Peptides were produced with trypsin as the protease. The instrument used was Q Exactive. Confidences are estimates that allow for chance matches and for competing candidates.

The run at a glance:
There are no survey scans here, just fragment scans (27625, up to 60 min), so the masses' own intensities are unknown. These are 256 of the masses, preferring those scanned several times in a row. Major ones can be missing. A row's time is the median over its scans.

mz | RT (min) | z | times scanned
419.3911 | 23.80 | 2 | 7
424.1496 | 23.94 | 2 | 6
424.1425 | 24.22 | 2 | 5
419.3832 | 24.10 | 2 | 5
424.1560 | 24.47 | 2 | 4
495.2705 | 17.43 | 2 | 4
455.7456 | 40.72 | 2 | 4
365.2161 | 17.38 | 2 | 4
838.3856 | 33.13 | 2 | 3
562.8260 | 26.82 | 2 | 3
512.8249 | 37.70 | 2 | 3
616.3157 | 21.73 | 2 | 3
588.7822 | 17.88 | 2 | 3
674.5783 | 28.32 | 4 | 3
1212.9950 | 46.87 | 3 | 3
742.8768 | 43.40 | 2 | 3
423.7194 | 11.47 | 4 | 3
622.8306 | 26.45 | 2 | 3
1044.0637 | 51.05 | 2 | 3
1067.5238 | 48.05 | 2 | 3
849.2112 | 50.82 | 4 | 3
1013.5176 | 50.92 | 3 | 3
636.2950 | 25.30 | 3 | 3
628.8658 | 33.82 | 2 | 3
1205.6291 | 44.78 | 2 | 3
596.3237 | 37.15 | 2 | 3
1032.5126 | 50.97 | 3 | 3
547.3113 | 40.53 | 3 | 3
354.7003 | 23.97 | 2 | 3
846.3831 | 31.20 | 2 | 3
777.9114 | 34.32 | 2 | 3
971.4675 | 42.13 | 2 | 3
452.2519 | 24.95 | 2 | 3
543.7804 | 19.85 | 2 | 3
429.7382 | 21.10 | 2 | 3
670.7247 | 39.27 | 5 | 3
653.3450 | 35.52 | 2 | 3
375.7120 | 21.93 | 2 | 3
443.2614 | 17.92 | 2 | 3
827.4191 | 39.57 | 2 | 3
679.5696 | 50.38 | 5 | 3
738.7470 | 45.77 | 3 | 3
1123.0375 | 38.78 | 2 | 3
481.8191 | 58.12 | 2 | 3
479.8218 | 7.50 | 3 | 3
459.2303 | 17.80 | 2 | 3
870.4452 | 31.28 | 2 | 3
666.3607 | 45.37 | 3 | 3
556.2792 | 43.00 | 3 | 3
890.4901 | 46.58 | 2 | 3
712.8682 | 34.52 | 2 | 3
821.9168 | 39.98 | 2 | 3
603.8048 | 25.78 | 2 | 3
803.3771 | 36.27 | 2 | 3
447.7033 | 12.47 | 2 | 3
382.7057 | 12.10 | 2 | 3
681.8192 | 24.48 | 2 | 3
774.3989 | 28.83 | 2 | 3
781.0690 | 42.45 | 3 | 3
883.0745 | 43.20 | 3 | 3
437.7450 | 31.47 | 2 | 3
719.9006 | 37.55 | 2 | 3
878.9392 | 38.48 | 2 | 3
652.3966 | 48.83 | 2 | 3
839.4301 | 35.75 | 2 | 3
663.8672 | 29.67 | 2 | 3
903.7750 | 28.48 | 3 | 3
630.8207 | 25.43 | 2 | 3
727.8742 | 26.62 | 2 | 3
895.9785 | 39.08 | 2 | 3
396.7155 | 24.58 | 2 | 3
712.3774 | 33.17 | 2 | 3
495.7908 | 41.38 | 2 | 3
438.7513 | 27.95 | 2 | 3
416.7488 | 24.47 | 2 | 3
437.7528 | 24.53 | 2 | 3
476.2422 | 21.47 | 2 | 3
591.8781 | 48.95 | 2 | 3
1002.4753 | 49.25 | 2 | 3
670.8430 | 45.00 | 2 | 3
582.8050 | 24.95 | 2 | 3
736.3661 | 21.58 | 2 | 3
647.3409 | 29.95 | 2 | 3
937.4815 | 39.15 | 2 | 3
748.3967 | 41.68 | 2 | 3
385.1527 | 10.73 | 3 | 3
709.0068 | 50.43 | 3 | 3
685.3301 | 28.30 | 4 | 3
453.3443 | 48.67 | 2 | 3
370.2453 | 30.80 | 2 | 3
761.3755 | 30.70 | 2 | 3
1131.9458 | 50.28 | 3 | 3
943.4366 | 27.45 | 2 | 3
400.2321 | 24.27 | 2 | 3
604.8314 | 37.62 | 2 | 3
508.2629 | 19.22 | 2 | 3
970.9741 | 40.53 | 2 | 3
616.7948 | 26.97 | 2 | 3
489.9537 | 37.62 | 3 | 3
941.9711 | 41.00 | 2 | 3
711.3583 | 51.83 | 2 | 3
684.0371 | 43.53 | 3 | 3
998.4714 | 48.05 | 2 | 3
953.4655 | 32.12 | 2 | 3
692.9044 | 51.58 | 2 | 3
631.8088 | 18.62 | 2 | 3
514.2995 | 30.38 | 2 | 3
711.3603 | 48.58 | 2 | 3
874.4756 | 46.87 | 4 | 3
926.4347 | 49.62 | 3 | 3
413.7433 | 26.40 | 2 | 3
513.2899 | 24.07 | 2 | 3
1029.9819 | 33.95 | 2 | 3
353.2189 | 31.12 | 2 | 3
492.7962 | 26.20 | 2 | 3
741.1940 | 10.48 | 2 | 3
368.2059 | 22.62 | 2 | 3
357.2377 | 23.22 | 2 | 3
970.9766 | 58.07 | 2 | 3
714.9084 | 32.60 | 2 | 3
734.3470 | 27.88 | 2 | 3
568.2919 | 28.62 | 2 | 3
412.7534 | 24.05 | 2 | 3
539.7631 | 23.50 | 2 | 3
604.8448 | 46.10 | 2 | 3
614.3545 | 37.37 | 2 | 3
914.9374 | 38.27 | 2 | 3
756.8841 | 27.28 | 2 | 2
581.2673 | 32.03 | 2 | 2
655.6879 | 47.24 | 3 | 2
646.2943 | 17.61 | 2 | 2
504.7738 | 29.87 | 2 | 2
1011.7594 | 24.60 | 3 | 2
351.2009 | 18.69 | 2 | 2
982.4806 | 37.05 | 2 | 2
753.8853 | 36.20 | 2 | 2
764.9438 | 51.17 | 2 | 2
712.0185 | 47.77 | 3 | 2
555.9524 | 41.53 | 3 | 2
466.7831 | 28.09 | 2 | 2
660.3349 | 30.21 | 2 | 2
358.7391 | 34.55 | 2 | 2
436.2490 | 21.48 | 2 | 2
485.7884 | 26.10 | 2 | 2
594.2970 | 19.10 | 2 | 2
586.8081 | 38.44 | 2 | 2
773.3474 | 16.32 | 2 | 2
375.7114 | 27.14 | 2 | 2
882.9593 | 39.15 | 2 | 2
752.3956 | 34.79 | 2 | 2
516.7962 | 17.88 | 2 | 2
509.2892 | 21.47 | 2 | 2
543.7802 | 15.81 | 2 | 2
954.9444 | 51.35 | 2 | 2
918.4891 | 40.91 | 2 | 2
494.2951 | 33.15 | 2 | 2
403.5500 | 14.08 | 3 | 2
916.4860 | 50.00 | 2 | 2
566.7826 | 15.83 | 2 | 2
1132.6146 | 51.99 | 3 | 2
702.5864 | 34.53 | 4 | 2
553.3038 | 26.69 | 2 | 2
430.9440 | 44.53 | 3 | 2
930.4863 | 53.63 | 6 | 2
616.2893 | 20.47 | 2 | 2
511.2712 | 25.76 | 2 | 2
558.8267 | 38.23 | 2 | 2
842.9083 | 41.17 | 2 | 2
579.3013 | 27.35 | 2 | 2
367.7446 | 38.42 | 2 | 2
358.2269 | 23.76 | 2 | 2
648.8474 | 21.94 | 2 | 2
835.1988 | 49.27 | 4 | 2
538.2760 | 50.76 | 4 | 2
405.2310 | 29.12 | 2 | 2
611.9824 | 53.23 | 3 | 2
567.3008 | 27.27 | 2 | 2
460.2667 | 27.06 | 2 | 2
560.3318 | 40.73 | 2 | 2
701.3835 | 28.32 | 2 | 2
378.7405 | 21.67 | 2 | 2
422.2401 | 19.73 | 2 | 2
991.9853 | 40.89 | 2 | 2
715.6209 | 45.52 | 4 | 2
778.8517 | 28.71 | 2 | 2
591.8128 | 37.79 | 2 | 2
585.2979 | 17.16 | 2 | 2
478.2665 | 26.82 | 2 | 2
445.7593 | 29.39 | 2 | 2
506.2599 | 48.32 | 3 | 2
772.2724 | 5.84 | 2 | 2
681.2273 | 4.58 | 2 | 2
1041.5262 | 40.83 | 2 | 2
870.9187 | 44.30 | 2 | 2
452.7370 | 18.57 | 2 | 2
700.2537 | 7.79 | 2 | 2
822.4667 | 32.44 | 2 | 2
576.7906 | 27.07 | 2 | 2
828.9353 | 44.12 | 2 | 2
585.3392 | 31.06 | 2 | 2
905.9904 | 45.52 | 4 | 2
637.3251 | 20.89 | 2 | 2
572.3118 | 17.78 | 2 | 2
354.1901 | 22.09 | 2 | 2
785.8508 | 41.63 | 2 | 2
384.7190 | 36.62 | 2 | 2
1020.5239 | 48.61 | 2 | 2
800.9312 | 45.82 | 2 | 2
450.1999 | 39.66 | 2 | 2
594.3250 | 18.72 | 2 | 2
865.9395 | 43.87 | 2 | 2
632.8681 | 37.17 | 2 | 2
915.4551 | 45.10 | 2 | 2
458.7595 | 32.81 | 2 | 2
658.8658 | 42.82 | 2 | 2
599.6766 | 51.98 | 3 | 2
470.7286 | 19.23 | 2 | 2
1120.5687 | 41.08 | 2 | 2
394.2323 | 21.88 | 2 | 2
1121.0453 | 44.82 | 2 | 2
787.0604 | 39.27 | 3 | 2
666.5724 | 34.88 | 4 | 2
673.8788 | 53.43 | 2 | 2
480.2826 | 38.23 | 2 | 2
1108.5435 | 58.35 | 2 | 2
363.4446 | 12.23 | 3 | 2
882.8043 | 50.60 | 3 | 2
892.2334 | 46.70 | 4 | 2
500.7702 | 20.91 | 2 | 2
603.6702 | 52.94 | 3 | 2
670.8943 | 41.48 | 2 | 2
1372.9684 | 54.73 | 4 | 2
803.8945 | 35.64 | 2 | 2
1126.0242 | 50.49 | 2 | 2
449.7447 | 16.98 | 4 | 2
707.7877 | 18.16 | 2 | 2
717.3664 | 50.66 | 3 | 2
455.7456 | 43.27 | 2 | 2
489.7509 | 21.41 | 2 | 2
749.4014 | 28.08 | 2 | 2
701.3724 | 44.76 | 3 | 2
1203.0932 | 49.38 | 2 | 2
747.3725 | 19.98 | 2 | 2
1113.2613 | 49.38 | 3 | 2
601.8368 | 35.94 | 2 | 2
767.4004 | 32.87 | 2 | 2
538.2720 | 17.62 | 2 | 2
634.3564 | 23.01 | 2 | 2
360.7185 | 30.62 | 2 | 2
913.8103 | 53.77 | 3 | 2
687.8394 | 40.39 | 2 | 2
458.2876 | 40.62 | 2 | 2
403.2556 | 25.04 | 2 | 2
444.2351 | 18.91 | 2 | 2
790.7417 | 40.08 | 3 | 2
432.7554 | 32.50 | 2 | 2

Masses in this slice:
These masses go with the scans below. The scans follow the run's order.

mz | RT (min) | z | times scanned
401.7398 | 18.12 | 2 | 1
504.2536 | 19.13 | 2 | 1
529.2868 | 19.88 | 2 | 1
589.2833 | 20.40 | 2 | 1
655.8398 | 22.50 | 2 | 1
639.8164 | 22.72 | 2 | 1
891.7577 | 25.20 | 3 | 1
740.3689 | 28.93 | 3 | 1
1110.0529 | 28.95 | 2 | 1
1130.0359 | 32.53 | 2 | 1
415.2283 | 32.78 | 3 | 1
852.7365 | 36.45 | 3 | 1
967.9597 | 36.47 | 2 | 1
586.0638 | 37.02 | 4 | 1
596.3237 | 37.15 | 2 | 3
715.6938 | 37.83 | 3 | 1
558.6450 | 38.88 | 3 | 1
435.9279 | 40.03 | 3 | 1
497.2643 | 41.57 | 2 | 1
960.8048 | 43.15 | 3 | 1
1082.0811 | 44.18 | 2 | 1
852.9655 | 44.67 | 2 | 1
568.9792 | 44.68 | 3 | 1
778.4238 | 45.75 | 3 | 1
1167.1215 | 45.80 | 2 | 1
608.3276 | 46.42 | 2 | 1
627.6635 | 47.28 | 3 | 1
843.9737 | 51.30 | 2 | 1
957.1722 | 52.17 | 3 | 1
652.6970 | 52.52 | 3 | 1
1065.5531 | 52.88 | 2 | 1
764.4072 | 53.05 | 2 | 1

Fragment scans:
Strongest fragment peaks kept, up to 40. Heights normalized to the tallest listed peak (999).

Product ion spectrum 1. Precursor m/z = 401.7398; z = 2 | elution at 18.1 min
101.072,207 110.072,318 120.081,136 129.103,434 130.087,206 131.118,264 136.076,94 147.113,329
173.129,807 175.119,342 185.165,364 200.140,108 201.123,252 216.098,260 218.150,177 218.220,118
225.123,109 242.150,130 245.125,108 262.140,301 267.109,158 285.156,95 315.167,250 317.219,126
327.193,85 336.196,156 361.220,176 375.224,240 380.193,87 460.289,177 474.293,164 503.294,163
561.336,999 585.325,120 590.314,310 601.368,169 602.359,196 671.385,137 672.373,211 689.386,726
Candidate peptides:
  LSQVIDK	99%
Ion assignments: y(1) at 147.11; y(2) at 262.14; y(3) at 375.22; y(4) at 474.29; y(6) at 689.39; b(2) at 201.12; y(1)-H2O at 129.10; y(1)-NH3 at 130.09; y(5)-NH3 at 585.33; a(2) at 173.13; int(SQV) at 315.17; imm(Q) at 101.07

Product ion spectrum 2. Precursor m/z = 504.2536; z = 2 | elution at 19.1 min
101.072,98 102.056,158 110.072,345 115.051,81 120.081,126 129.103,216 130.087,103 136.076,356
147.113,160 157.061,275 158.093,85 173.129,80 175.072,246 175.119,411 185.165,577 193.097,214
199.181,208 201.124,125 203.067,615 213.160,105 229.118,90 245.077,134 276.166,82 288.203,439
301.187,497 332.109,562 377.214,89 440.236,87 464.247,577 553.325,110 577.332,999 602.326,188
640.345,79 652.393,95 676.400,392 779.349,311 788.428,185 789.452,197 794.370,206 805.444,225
Candidate peptides:
  SDEVLSTTR	99%
Ion assignments: y(1) at 175.12; y(2) at 276.17; y(3) at 377.21; y(4) at 464.25; y(5) at 577.33; y(6) at 676.40; y(7) at 805.44; b(2) at 203.07; b(3) at 332.11; y(1)-NH3 at 158.09; a(2) at 175.07; int(LS-CO) at 173.13; int(VL-CO) at 185.17; int(LS) at 201.12; int(VL) at 213.16; int(EV) at 229.12; int(DE) at 245.08; imm(E) at 102.06

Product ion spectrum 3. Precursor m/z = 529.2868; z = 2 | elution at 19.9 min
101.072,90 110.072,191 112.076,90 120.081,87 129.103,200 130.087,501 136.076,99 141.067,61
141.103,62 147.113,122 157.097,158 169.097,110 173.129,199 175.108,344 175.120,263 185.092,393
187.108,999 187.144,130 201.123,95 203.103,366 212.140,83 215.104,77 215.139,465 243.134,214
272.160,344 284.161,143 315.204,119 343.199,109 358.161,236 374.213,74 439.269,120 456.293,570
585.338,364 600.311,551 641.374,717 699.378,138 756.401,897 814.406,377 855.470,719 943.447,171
Candidate peptides:
  TTVDGQPALR	99%
Ion assignments: y(1) at 175.12; y(4) at 456.29; y(6) at 641.37; y(7) at 756.40; y(8) at 855.47; b(2) at 203.10; y(4)-NH3 at 439.27; b(2)-H2O at 185.09; b(3)-H2O at 284.16; a(2) at 175.11; int(PA-CO) at 141.10; int(PA) at 169.10; int(TV-CO) at 173.13; int(VD-CO) at 187.11; int(TV) at 201.12; int(VD) at 215.10; imm(Q) at 101.07
Further peaks fit a co-eluting peptide: IEDVPEAQR/2 at m/z 528.77, with b(2) at 243.13; b(3) at 358.16; y(3) at 374.21; y(5) at 600.31; y(6) at 699.38; y(7) at 814.41; y(8) at 943.45

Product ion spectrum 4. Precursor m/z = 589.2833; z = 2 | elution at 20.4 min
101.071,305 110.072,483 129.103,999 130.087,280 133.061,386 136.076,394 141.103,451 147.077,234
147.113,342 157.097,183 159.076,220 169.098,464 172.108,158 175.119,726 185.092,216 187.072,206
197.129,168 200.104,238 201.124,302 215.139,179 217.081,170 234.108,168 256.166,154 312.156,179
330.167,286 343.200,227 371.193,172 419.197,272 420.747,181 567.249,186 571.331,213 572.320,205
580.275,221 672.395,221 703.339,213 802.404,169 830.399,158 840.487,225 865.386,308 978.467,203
Candidate peptides: no reliable match

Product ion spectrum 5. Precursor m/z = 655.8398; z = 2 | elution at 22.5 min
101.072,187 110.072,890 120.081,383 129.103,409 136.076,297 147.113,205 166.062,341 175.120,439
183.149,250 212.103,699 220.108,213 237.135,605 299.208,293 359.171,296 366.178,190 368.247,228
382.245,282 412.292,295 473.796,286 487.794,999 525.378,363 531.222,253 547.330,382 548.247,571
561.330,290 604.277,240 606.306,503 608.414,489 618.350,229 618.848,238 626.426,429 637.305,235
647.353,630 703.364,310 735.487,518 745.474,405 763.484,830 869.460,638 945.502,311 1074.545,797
Candidate peptides:
  VHEELTELQGR	99%
Ion assignments: y(1) at 175.12; y(8) at 945.50; y(9) at 1074.55; y(10)++ at 606.31; b(2) at 237.14; b(3) at 366.18; imm(Q) at 101.07; imm(H) at 110.07

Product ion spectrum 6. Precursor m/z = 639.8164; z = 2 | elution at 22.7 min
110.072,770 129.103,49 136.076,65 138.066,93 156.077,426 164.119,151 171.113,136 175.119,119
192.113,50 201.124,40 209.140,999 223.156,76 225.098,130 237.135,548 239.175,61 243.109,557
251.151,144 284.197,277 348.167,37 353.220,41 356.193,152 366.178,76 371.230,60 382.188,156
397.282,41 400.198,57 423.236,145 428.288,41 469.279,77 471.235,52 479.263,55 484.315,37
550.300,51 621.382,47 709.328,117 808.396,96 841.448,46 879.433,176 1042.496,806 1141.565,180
Candidate peptides:
  HVYAVGNDTFR	99%
Ion assignments: y(1) at 175.12; y(3) at 423.24; y(6) at 709.33; y(7) at 808.40; y(8) at 879.43; y(9) at 1042.50; y(10) at 1141.57; b(2) at 237.14; b(3) at 400.20; b(4) at 471.24; b(3)-H2O at 382.19; a(2) at 209.14; int(AV) at 171.11; imm(H) at 110.07; imm(Y) at 136.08

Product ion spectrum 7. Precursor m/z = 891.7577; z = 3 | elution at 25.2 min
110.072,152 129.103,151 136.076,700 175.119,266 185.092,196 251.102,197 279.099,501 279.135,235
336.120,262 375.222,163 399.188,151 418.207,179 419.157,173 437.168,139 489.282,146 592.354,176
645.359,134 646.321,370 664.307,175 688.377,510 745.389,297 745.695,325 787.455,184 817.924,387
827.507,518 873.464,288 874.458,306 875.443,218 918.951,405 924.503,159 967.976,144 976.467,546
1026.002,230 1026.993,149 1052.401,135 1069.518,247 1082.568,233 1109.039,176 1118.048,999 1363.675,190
Candidate peptides:
  YDGTPSVDSDGTLGSHGTHVGGIAAGSR picked at isotope +2	99%
Ion assignments: y(1) at 175.12; y(8) at 688.38; y(10) at 924.50; y(12) at 1082.57; y(15) at 1363.68; y(18)++ at 817.92; y(19)++ at 875.44; y(20)++ at 918.95; y(21)++ at 976.47; y(22)++ at 1026.00; y(23)++ at 1069.52; y(24)++ at 1118.05; b(2) at 279.10; b(3) at 336.12; b(4) at 437.17; y(24)-H2O++ at 1109.04; b(4)-H2O at 419.16; a(2) at 251.10; int(PS) at 185.09; int(PSVD) at 399.19; imm(H) at 110.07; imm(Y) at 136.08

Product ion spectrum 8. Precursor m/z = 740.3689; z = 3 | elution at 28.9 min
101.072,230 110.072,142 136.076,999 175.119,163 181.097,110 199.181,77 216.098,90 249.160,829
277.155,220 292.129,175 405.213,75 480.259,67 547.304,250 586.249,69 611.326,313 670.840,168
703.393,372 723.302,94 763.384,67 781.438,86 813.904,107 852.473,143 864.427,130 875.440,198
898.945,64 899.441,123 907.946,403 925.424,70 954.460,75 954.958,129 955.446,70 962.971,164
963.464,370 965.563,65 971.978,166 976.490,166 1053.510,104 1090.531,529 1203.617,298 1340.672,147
Candidate peptides:
  IYQSTTNAHINTGDGVGMALR	99%
Ion assignments: y(1) at 175.12; y(5) at 547.30; y(7) at 703.39; y(9) at 875.44; y(10) at 976.49; y(11) at 1090.53; y(12) at 1203.62; y(13) at 1340.67; y(13)++ at 670.84; y(15)++ at 763.38; y(16)++ at 813.90; y(17)++ at 864.43; y(18)++ at 907.95; y(19)++ at 971.98; y(20)++ at 1053.51; b(2) at 277.16; b(3) at 405.21; y(18)-H2O++ at 898.95; y(18)-NH3++ at 899.44; y(19)-H2O++ at 962.97; y(19)-NH3++ at 963.46; a(2) at 249.16; int(QS) at 216.10; int(YQ) at 292.13; imm(Q) at 101.07; imm(H) at 110.07; imm(Y) at 136.08

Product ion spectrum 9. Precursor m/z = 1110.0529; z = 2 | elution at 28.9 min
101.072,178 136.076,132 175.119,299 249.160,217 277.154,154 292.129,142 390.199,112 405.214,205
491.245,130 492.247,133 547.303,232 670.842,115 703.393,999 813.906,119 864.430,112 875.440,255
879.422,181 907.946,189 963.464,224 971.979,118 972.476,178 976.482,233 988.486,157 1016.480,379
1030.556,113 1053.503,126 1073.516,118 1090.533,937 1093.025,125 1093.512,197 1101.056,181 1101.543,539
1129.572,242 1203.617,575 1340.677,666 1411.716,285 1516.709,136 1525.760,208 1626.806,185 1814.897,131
The same neutral mass as scan 8, in a different charge state and at about the same time. Shared peaks include that scan's y(12), y(13), y(13)++, y(16)++, y(17)++, y(18)++, y(19)++ and y(20)++.
Candidate peptides:
  IYQSTTNAHINTGDGVGMALR	99%
Ion assignments: y(1) at 175.12; y(5) at 547.30; y(7) at 703.39; y(9) at 875.44; y(10) at 976.48; y(11) at 1090.53; y(12) at 1203.62; y(13) at 1340.68; y(13)++ at 670.84; y(14) at 1411.72; y(15) at 1525.76; y(16) at 1626.81; y(16)++ at 813.91; y(17)++ at 864.43; y(18) at 1814.90; y(18)++ at 907.95; y(19)++ at 971.98; y(20)++ at 1053.50; b(2) at 277.15; b(3) at 405.21; b(4) at 492.25; b(8) at 879.42; b(9) at 1016.48; b(10) at 1129.57; b(14) at 1516.71; y(11)-NH3 at 1073.52; y(19)-NH3++ at 963.46; a(2) at 249.16; a(9) at 988.49; prec-NH3++ at 1101.54; int(YQ) at 292.13; imm(Q) at 101.07; imm(Y) at 136.08; y(19)++ isotope at 972.48

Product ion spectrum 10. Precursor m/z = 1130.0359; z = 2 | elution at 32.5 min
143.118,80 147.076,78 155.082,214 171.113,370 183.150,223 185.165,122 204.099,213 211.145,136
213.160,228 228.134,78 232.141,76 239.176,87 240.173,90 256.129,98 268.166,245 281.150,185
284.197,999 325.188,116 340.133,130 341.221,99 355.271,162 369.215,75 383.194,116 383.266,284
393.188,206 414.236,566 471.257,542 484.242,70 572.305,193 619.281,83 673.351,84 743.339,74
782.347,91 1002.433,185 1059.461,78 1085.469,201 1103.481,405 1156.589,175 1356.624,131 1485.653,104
Candidate peptides:
  TPGHPEYGYTPGVETTTGPLGQ	99%
Ion assignments: y(1) at 147.08; y(2) at 204.10; y(4) at 414.24; y(5) at 471.26; y(6) at 572.31; y(7) at 673.35; y(12) at 1156.59; b(3) at 256.13; b(4) at 393.19; b(6) at 619.28; b(7) at 782.35; b(9) at 1002.43; b(10) at 1103.48; b(13) at 1356.62; b(14)++ at 743.34; b(10)-H2O at 1085.47; a(2) at 171.11; a(3) at 228.13; int(PG) at 155.08; int(PL-CO) at 183.15; int(PL) at 211.15; int(GPL) at 268.17; int(GPLG) at 325.19; int(TGPL) at 369.22; int(PGVE) at 383.19; int(PGVET) at 484.24

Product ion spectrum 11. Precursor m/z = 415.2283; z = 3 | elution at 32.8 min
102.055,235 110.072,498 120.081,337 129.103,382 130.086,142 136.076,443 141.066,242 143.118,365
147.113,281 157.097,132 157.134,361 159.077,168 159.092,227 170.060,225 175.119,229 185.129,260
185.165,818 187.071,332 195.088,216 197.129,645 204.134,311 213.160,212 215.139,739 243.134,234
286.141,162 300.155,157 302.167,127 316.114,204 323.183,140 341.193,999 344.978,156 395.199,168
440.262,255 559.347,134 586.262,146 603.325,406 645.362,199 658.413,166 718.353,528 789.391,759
Candidate peptides:
  ELVIADYVHGK	99%
Ion assignments: y(1) at 147.11; y(2) at 204.13; y(3) at 341.19; y(4) at 440.26; y(5) at 603.33; y(5)++ at 302.17; y(6) at 718.35; y(7) at 789.39; y(7)++ at 395.20; b(2) at 243.13; y(1)-H2O at 129.10; y(1)-NH3 at 130.09; y(3)-H2O at 323.18; a(1) at 102.06; a(2) at 215.14; int(IA-CO) at 157.13; int(AD-CO) at 159.08; int(IA) at 185.13; int(LV-CO) at 185.17; int(AD) at 187.07; int(HG) at 195.09; int(LV) at 213.16; int(IAD) at 300.16; imm(H) at 110.07; imm(Y) at 136.08

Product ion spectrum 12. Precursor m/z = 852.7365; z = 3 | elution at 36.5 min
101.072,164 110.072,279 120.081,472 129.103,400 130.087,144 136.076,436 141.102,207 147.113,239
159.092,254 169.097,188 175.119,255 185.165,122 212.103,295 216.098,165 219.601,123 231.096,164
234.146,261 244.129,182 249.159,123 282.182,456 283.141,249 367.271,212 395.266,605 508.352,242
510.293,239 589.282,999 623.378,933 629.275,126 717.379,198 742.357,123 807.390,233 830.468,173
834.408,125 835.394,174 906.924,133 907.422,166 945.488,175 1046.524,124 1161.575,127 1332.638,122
Candidate peptides:
  APNMSQLYGNFGNN(+0.98)TDLKPEESK picked at isotope +1	55%
  APNMSQLYGNFGNNTDLKPEESK picked at isotope +2	20%
  APNMSQLYGNFGN(+0.98)NTDLKPEESK picked at isotope +1	10%
Deamidation and a 13C precursor both add about 1 Da.
Ion assignments for the leading candidate: y(1) at 147.11; y(2) at 234.15; y(5) at 589.28; y(6) at 717.38; y(7) at 830.47; y(8) at 945.49; y(9) at 1046.52; y(10) at 1161.58; y(12) at 1332.64; y(16)++ at 907.42; b(2) at 169.10; b(3) at 283.14; b(6) at 629.28; b(7) at 742.36; y(1)-H2O at 129.10; y(1)-NH3 at 130.09; a(2) at 141.10; int(PN) at 212.10; int(SQ) at 216.10; imm(Q) at 101.07; imm(F) at 120.08; imm(Y) at 136.08

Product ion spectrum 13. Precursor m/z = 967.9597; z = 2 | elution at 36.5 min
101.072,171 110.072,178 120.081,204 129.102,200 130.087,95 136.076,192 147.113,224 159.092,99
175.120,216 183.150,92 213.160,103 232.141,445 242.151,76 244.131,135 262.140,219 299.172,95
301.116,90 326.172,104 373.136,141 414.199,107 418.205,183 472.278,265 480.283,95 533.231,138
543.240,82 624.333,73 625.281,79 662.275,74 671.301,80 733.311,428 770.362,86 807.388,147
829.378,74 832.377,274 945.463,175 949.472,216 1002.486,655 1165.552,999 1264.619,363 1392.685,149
Candidate peptides:
  LGQDEQVYGLVAEDADGR	99%
Ion assignments: y(1) at 175.12; y(2) at 232.14; y(4) at 418.21; y(5) at 533.23; y(6) at 662.28; y(7) at 733.31; y(8) at 832.38; y(9) at 945.46; y(10) at 1002.49; y(11) at 1165.55; y(12) at 1264.62; y(13) at 1392.69; b(3) at 299.17; b(4) at 414.20; b(5) at 543.24; b(6) at 671.30; int(LV) at 213.16; int(GQD) at 301.12; int(QDE) at 373.14; imm(Q) at 101.07; imm(Y) at 136.08

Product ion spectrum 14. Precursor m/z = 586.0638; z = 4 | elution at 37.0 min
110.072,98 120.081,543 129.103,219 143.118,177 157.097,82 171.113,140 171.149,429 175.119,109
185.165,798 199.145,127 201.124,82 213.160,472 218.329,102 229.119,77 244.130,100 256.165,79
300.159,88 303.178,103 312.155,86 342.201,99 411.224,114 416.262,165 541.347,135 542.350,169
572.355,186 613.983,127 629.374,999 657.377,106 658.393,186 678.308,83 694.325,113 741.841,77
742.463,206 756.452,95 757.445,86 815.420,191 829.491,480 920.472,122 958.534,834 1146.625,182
Candidate peptides:
  VVGVFPEDSHKPVEYPMAIVK	90%
Ion assignments: y(6) at 658.39; y(10) at 1146.63; y(16)++ at 920.47; y(16)+++ at 613.98; b(2) at 199.15; b(3) at 256.17; y(1)-H2O at 129.10; a(2) at 171.15; imm(H) at 110.07; imm(F) at 120.08

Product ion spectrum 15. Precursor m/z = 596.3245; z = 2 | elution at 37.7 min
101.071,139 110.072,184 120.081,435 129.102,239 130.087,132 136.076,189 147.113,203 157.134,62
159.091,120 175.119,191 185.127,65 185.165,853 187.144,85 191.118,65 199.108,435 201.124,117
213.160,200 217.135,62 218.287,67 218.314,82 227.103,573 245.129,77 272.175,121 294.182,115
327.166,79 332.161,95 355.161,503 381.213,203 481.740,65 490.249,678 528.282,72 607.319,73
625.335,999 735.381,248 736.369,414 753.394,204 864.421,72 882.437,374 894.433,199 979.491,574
Candidate peptides:
  LVPEQPFSFK	99%
Ion assignments: y(1) at 147.11; y(2) at 294.18; y(3) at 381.21; y(4) at 528.28; y(5) at 625.34; y(6) at 753.39; y(7) at 882.44; y(8) at 979.49; y(8)++ at 490.25; b(2) at 213.16; y(1)-H2O at 129.10; y(1)-NH3 at 130.09; y(5)-H2O at 607.32; y(6)-H2O at 735.38; y(6)-NH3 at 736.37; y(7)-H2O at 864.42; y(8)-NH3++ at 481.74; a(2) at 185.17; int(PE-CO) at 199.11; int(PF-CO) at 217.14; int(PE) at 227.10; int(PF) at 245.13; int(PFS) at 332.16; int(PEQ) at 355.16; imm(Q) at 101.07; imm(F) at 120.08

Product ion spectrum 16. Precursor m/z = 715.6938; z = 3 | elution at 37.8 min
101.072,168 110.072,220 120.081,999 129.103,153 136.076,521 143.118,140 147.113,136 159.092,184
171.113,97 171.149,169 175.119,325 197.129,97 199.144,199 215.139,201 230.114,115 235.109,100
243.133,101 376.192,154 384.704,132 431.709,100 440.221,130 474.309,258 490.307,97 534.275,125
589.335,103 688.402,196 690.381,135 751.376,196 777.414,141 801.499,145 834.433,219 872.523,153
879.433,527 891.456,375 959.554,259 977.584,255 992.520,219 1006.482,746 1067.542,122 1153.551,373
Candidate peptides:
  GLLHSDQQLFNGGSTDSIVR picked at isotope +1	85%
  something unlisted	15%
Ion assignments: y(1) at 175.12; y(4) at 474.31; y(5) at 589.34; y(6) at 690.38; y(7) at 777.41; y(8) at 834.43; y(9) at 891.46; b(2) at 171.11; b(7) at 751.38; b(7)++ at 376.19; b(8) at 879.43; b(8)++ at 440.22; b(9) at 992.52; b(8)-NH3++ at 431.71; a(2) at 143.12; imm(Q) at 101.07; imm(H) at 110.07; imm(F) at 120.08

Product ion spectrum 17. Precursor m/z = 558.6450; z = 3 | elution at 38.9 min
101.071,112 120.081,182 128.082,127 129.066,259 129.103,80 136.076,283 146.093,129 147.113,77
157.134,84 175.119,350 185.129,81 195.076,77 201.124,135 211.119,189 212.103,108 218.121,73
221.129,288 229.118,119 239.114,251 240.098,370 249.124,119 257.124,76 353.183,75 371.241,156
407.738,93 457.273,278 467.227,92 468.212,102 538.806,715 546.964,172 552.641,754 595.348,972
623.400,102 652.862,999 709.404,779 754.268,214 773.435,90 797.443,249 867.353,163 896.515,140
Candidate peptides:
  QQLDLYVC(+71.04)LRPVR	99%
Ion assignments: y(1) at 175.12; y(3) at 371.24; y(6)++ at 407.74; y(7)++ at 457.27; y(8)++ at 538.81; y(9)++ at 595.35; y(10)++ at 652.86; y(11)++ at 709.40; y(12)++ at 773.44; b(2) at 257.12; y(5)-NH3 at 623.40; y(6)-NH3 at 797.44; y(7)-NH3 at 896.52; b(2)-H2O at 239.11; b(2)-NH3 at 240.10; b(3)-NH3 at 353.18; b(4)-H2O at 467.23; b(4)-NH3 at 468.21; a(1) at 101.07; prec-H2O+++ at 552.64; int(LD-CO) at 201.12; int(LD) at 229.12; imm(Y) at 136.08

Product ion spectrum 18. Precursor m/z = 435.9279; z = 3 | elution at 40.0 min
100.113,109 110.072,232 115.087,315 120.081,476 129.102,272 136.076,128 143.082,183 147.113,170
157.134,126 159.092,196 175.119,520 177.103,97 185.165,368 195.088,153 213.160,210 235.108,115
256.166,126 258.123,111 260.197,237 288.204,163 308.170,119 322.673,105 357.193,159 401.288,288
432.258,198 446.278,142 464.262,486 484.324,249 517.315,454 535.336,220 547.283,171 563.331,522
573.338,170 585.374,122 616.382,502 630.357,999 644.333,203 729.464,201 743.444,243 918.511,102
Candidate peptides:
  HGLVGVIGGDLLR	99%
Ion assignments: y(1) at 175.12; y(2) at 288.20; y(3) at 401.29; y(5) at 573.34; y(6) at 630.36; y(7) at 743.44; b(2) at 195.09; b(3) at 308.17; b(5) at 464.26; b(6) at 563.33; a(6) at 535.34; int(VGV) at 256.17; imm(H) at 110.07

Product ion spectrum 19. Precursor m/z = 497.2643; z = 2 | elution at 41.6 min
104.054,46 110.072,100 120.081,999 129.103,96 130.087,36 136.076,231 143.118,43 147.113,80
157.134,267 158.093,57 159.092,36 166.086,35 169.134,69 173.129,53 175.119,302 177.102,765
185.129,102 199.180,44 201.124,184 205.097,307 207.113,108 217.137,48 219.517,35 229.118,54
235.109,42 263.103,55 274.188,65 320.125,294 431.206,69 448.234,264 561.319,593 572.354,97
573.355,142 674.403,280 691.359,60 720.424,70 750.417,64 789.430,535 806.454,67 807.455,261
Candidate peptides:
  GFDILC(+71.04)VR	99%
Ion assignments: y(1) at 175.12; y(2) at 274.19; y(3) at 448.23; y(4) at 561.32; y(5) at 674.40; y(6) at 789.43; b(2) at 205.10; b(3) at 320.13; y(1)-NH3 at 158.09; y(3)-NH3 at 431.21; a(2) at 177.10; int(DI-CO) at 201.12; int(DI) at 229.12; int(FD-CO) at 235.11; int(FD) at 263.10; imm(F) at 120.08

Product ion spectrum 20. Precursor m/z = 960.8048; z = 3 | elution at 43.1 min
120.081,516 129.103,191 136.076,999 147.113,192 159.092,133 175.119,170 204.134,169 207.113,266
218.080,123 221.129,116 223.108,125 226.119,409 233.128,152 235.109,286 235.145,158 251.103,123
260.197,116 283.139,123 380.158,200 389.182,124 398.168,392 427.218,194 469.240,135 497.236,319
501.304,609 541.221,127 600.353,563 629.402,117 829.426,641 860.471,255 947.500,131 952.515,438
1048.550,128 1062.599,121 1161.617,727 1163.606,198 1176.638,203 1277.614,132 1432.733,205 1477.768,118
Candidate peptides:
  FSYSESFEPTLDTSINGQTFKPSIGK	90%
Ion assignments: y(1) at 147.11; y(2) at 204.13; y(5) at 501.30; y(6) at 629.40; y(10) at 1062.60; y(11) at 1176.64; y(18)++ at 952.52; b(2) at 235.11; b(3) at 398.17; y(1)-H2O at 129.10; b(3)-H2O at 380.16; a(2) at 207.11; int(SY-CO) at 223.11; int(SY) at 251.10; int(PTLD) at 427.22; imm(F) at 120.08; imm(Y) at 136.08

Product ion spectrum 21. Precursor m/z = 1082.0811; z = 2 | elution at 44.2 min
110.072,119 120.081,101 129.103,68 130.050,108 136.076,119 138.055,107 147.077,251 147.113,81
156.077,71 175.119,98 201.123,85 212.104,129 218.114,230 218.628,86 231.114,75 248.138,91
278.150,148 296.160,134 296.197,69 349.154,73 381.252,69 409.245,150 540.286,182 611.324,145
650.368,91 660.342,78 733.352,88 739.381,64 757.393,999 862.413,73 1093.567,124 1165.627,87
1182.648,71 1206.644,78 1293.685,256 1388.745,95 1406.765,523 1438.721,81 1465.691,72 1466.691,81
Candidate peptides:
  VTLGGTDLATVHQLPPTLMAQ	90%
Ion assignments: y(1) at 147.08; y(2) at 218.11; y(3) at 349.15; y(6) at 660.34; y(7) at 757.39; b(2) at 201.12; b(12) at 1165.63; b(13) at 1293.69; b(14) at 1406.77; y(1)-NH3 at 130.05; y(7)-H2O at 739.38; b(3)-H2O at 296.20; b(14)-H2O at 1388.75; int(PPT-H2O) at 278.15; int(PPT) at 296.16; int(LPPT) at 409.25; int(PPTLM) at 540.29; int(PPTLMA) at 611.32; imm(H) at 110.07

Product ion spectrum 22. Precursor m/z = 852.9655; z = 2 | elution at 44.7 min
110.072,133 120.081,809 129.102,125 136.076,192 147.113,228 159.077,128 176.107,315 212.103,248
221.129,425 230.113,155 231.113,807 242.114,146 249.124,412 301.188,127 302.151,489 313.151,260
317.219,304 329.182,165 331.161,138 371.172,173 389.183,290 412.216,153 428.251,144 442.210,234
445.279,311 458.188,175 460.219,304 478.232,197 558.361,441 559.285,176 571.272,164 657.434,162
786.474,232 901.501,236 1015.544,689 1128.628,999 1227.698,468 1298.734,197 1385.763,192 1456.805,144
Candidate peptides:
  FTASAVINDEVLQGIK	99%
Ion assignments: y(1) at 147.11; y(3) at 317.22; y(4) at 445.28; y(5) at 558.36; y(6) at 657.43; y(7) at 786.47; y(8) at 901.50; y(9) at 1015.54; y(10) at 1128.63; y(11) at 1227.70; y(12) at 1298.73; y(13) at 1385.76; y(14) at 1456.81; b(2) at 249.12; b(5) at 478.23; y(1)-H2O at 129.10; y(4)-NH3 at 428.25; b(2)-H2O at 231.11; b(3)-H2O at 302.15; b(4)-H2O at 389.18; b(5)-H2O at 460.22; b(6)-H2O at 559.29; a(2) at 221.13; int(AS) at 159.08; int(ASA-H2O) at 212.10; int(ASA) at 230.11; int(ASAV) at 329.18; int(TASA) at 331.16; int(NDEV) at 458.19; imm(F) at 120.08

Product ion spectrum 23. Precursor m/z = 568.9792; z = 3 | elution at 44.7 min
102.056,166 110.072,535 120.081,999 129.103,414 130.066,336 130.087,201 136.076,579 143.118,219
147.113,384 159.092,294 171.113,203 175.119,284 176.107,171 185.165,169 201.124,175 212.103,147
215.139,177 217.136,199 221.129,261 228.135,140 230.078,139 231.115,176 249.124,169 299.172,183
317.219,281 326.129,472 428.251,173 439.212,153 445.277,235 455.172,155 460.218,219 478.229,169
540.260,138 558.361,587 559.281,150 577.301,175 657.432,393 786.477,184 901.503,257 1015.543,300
Same neutral mass as scan 22, in a different charge state and at about the same time. The peaks in common include that scan's y(1), y(3), y(4), y(5), y(6), y(7), y(8) and y(9).
Candidate peptides:
  FTASAVINDEVLQGIK	99%
Ion assignments: y(1) at 147.11; y(3) at 317.22; y(4) at 445.28; y(5) at 558.36; y(6) at 657.43; y(7) at 786.48; y(8) at 901.50; y(9) at 1015.54; b(2) at 249.12; b(5) at 478.23; b(6) at 577.30; y(1)-H2O at 129.10; y(1)-NH3 at 130.09; y(4)-NH3 at 428.25; b(2)-H2O at 231.12; b(5)-H2O at 460.22; b(6)-H2O at 559.28; a(2) at 221.13; int(AV-CO) at 143.12; int(AV) at 171.11; int(IN) at 228.14; int(ND) at 230.08; int(LQG) at 299.17; imm(E) at 102.06; imm(F) at 120.08

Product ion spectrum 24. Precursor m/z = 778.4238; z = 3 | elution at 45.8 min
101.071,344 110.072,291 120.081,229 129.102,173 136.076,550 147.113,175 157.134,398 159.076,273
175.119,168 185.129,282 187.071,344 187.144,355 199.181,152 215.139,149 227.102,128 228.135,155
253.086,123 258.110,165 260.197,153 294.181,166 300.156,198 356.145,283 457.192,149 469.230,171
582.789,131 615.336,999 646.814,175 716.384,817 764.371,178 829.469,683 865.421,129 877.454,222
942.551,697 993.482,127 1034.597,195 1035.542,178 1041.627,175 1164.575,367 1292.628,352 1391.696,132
Candidate peptides:
  DALNNVHISAEQVLITPEELK	90%
Ion assignments: y(1) at 147.11; y(2) at 260.20; y(5) at 615.34; y(6) at 716.38; y(7) at 829.47; y(8) at 942.55; y(9) at 1041.63; b(2) at 187.07; b(3) at 300.16; b(7) at 764.37; b(8) at 877.45; b(11) at 1164.58; b(11)++ at 582.79; b(12) at 1292.63; b(12)++ at 646.81; b(13) at 1391.70; y(1)-H2O at 129.10; a(2) at 159.08; int(AL-CO) at 157.13; int(AL) at 185.13; int(IT-CO) at 187.14; int(IT) at 215.14; int(PE) at 227.10; int(LN) at 228.14; int(EQ) at 258.11; int(PEE) at 356.15; int(TPEE) at 457.19; int(PEEL) at 469.23; imm(Q) at 101.07; imm(H) at 110.07

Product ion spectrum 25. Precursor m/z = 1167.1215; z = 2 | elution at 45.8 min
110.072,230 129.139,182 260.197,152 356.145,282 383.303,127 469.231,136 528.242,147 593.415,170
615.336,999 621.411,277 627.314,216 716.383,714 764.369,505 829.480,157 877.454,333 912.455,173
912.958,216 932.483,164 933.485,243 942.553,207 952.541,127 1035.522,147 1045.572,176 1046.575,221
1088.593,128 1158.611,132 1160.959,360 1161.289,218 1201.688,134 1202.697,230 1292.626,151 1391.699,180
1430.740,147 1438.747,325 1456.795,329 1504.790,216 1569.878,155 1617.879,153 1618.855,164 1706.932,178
Same neutral mass as scan 24, in a different charge state and at about the same time. Shared peaks include that scan's b(8), b(12), b(13), y(2), y(5), y(6), y(7) and y(8).
Candidate peptides:
  DALNNVHISAEQVLITPEELK	99%
Ion assignments: y(2) at 260.20; y(5) at 615.34; y(6) at 716.38; y(7) at 829.48; y(8) at 942.55; y(13) at 1456.80; y(14) at 1569.88; y(15) at 1706.93; b(5) at 528.24; b(6) at 627.31; b(7) at 764.37; b(8) at 877.45; b(10) at 1035.52; b(12) at 1292.63; b(13) at 1391.70; b(14) at 1504.79; b(15) at 1617.88; prec-NH3++ at 1158.61; int(PEE) at 356.15; int(PEEL) at 469.23; imm(H) at 110.07

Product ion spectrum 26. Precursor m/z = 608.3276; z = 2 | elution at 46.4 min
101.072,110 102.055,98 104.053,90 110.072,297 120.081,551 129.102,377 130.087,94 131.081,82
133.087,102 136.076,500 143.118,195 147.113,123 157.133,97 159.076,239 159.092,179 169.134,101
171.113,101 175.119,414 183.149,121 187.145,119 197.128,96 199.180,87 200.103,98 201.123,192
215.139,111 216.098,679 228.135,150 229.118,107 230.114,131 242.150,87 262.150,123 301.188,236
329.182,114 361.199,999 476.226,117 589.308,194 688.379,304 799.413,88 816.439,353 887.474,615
Candidate peptides:
  TGGLAQVLDWR	99%
Ion assignments: y(1) at 175.12; y(2) at 361.20; y(3) at 476.23; y(4) at 589.31; y(5) at 688.38; y(6) at 816.44; y(7) at 887.47; b(2) at 159.08; b(3) at 216.10; b(4) at 329.18; y(6)-NH3 at 799.41; a(2) at 131.08; a(4) at 301.19; int(GL-CO) at 143.12; int(GL) at 171.11; int(AQ) at 200.10; int(LD-CO) at 201.12; int(QV) at 228.14; int(LD) at 229.12; int(GLA) at 242.15; imm(Q) at 101.07; imm(W) at 159.09

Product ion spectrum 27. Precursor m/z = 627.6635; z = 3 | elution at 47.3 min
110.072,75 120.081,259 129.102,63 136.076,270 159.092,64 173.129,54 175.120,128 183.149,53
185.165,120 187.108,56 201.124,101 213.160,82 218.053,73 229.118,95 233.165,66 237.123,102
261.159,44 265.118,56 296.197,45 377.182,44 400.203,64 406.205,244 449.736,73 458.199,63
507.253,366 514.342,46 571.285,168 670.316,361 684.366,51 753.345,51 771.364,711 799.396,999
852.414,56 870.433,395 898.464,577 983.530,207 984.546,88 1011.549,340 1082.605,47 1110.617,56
Candidate peptides:
  RDGEILDVVVTYTASSR	90%
Ion assignments: y(1) at 175.12; y(9) at 983.53; b(4) at 458.20; b(5) at 571.29; b(6) at 684.37; b(7) at 799.40; b(7)++ at 400.20; b(8) at 898.46; b(8)++ at 449.74; imm(Y) at 136.08

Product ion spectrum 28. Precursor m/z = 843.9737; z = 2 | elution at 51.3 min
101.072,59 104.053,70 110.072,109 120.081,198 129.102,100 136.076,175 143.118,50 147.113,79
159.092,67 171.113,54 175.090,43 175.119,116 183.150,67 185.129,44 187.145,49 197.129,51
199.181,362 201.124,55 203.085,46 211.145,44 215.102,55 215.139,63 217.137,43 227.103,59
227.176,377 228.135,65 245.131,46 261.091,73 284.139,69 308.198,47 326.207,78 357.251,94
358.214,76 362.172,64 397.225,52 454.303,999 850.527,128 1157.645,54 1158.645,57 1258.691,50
Candidate peptides:
  LIMATGSYPWIPPIK	99%
Ion assignments: y(1) at 147.11; y(3) at 357.25; y(4) at 454.30; y(7) at 850.53; y(10) at 1157.65; y(11) at 1258.69; b(2) at 227.18; b(3) at 358.21; y(1)-H2O at 129.10; a(2) at 199.18; int(MA-CO) at 175.09; int(IP-CO) at 183.15; int(MA) at 203.09; int(IP) at 211.15; int(IM-CO) at 217.14; int(IM) at 245.13; int(PW) at 284.14; int(IPP) at 308.20; int(PWI) at 397.23; imm(M) at 104.05; imm(Y) at 136.08; imm(W) at 159.09; y(10) isotope at 1158.65

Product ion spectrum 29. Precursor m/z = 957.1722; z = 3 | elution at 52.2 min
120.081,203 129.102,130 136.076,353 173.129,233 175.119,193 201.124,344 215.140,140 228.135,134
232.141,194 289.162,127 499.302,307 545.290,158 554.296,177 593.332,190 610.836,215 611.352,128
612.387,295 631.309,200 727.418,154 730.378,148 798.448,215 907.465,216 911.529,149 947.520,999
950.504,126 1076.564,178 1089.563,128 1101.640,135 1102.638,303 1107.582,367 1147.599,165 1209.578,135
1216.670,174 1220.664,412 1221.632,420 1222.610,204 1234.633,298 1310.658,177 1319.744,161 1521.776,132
Candidate peptides:
  VGALESGHGVSLLVSDISAEPGTVFEVAK picked at isotope +1	90%
Ion assignments: y(5) at 593.33; y(9) at 947.52; y(10) at 1076.56; y(11) at 1147.60; y(12) at 1234.63; b(3) at 228.14; b(10) at 907.47; b(12) at 1107.58; b(12)++ at 554.30; b(13) at 1220.66; b(13)++ at 610.84; b(14) at 1319.74; y(2)-NH3 at 201.12; b(12)-H2O at 1089.56; b(12)-H2O++ at 545.29; a(2) at 129.10; int(PGTVFE) at 631.31; imm(F) at 120.08

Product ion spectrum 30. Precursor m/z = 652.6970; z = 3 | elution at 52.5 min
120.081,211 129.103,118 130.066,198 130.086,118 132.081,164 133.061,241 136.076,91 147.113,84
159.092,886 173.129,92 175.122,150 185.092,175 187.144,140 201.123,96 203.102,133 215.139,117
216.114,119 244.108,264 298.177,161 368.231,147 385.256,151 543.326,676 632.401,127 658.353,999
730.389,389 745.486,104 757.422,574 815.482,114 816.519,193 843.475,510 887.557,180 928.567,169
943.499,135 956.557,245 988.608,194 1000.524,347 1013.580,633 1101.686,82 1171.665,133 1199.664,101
Candidate peptides:
  FIRPSELIGWVDGTPLR	99%
Ion assignments: y(1) at 175.12; y(3) at 385.26; y(5) at 543.33; y(6) at 658.35; y(7) at 757.42; y(8) at 943.50; y(9) at 1000.52; b(6) at 730.39; b(7) at 843.48; b(8) at 956.56; b(9) at 1013.58; b(10) at 1199.66; y(3)-NH3 at 368.23; a(7) at 815.48; a(8) at 928.57; a(10) at 1171.67; int(PS) at 185.09; int(GW-CO) at 216.11; int(GW) at 244.11; imm(F) at 120.08; imm(W) at 159.09
Further peaks fit a co-eluting peptide: TTLTAAITTVLAK/2 at m/z 652.40, with y(1) at 147.11; b(2) at 203.10; y(6) at 632.40; y(7) at 745.49; y(8) at 816.52; y(9) at 887.56; y(10) at 988.61; y(11) at 1101.69

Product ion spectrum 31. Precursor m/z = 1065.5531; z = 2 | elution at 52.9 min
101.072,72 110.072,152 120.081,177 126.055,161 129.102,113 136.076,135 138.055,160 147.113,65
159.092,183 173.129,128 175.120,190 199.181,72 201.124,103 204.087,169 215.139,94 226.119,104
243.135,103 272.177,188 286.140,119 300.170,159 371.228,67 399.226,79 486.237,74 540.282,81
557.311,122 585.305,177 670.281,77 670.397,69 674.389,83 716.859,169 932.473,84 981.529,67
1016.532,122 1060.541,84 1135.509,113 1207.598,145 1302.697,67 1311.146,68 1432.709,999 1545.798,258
Candidate peptides:
  WLEGVLPQFQEEAEVTVR	99%
Ion assignments: y(1) at 175.12; y(6) at 674.39; y(8) at 932.47; y(9) at 1060.54; y(10) at 1207.60; y(12) at 1432.71; y(12)++ at 716.86; y(13) at 1545.80; b(2) at 300.17; b(4) at 486.24; b(5) at 585.31; a(2) at 272.18; a(5) at 557.31; int(VT-CO) at 173.13; int(VT) at 201.12; int(LE-CO) at 215.14; int(PQ) at 226.12; int(LE) at 243.14; int(EGV) at 286.14; int(LEGV) at 399.23; imm(Q) at 101.07; imm(F) at 120.08; imm(W) at 159.09

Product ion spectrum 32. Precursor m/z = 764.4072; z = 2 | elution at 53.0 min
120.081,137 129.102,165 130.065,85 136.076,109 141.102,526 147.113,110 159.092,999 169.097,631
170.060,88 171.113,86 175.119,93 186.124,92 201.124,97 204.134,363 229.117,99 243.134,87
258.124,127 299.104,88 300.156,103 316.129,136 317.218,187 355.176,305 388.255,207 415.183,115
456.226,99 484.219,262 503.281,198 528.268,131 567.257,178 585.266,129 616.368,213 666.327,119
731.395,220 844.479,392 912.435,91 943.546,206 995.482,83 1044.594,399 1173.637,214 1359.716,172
Candidate peptides:
  PAWETVLDIDALGK	99%
Ion assignments: y(1) at 147.11; y(2) at 204.13; y(3) at 317.22; y(4) at 388.26; y(5) at 503.28; y(6) at 616.37; y(7) at 731.40; y(8) at 844.48; y(9) at 943.55; y(10) at 1044.59; y(11) at 1173.64; y(12) at 1359.72; b(2) at 169.10; b(3) at 355.18; b(4) at 484.22; b(5) at 585.27; y(1)-H2O at 129.10; y(2)-H2O at 186.12; b(5)-H2O at 567.26; b(6)-H2O at 666.33; a(2) at 141.10; a(4) at 456.23; int(LG) at 171.11; int(TV) at 201.12; int(LD) at 229.12; int(AW) at 258.12; int(IDA) at 300.16; int(WE) at 316.13; int(DIDA) at 415.18; imm(W) at 159.09

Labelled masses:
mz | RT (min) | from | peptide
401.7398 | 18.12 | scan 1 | LSQVIDK
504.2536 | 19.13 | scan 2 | SDEVLSTTR
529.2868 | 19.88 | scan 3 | TTVDGQPALR
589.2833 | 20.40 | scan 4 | not assigned
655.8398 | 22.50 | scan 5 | VHEELTELQGR
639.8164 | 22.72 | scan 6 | HVYAVGNDTFR
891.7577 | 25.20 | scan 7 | YDGTPSVDSDGTLGSHGTHVGGIAAGSR picked at isotope +2
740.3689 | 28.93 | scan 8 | IYQSTTNAHINTGDGVGMALR
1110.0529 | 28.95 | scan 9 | IYQSTTNAHINTGDGVGMALR
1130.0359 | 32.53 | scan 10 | TPGHPEYGYTPGVETTTGPLGQ
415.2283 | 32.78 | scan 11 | ELVIADYVHGK
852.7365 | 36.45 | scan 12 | APNMSQLYGNFGNN(+0.98)TDLKPEESK picked at isotope +1 (uncertain)
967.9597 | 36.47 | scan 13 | LGQDEQVYGLVAEDADGR
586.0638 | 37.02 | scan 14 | VVGVFPEDSHKPVEYPMAIVK
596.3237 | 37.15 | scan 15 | LVPEQPFSFK
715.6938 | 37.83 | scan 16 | GLLHSDQQLFNGGSTDSIVR picked at isotope +1
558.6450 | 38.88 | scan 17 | QQLDLYVC(+71.04)LRPVR
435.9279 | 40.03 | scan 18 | HGLVGVIGGDLLR
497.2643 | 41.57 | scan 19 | GFDILC(+71.04)VR
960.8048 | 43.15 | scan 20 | FSYSESFEPTLDTSINGQTFKPSIGK
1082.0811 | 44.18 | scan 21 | VTLGGTDLATVHQLPPTLMAQ
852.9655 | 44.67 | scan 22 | FTASAVINDEVLQGIK
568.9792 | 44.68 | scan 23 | FTASAVINDEVLQGIK
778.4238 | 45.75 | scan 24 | DALNNVHISAEQVLITPEELK
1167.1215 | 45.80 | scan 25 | DALNNVHISAEQVLITPEELK
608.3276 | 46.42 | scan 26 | TGGLAQVLDWR
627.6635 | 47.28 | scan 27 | RDGEILDVVVTYTASSR
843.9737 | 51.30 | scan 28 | LIMATGSYPWIPPIK
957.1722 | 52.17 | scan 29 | VGALESGHGVSLLVSDISAEPGTVFEVAK picked at isotope +1
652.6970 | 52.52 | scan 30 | FIRPSELIGWVDGTPLR
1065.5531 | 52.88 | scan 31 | WLEGVLPQFQEEAEVTVR
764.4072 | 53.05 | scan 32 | PAWETVLDIDALGK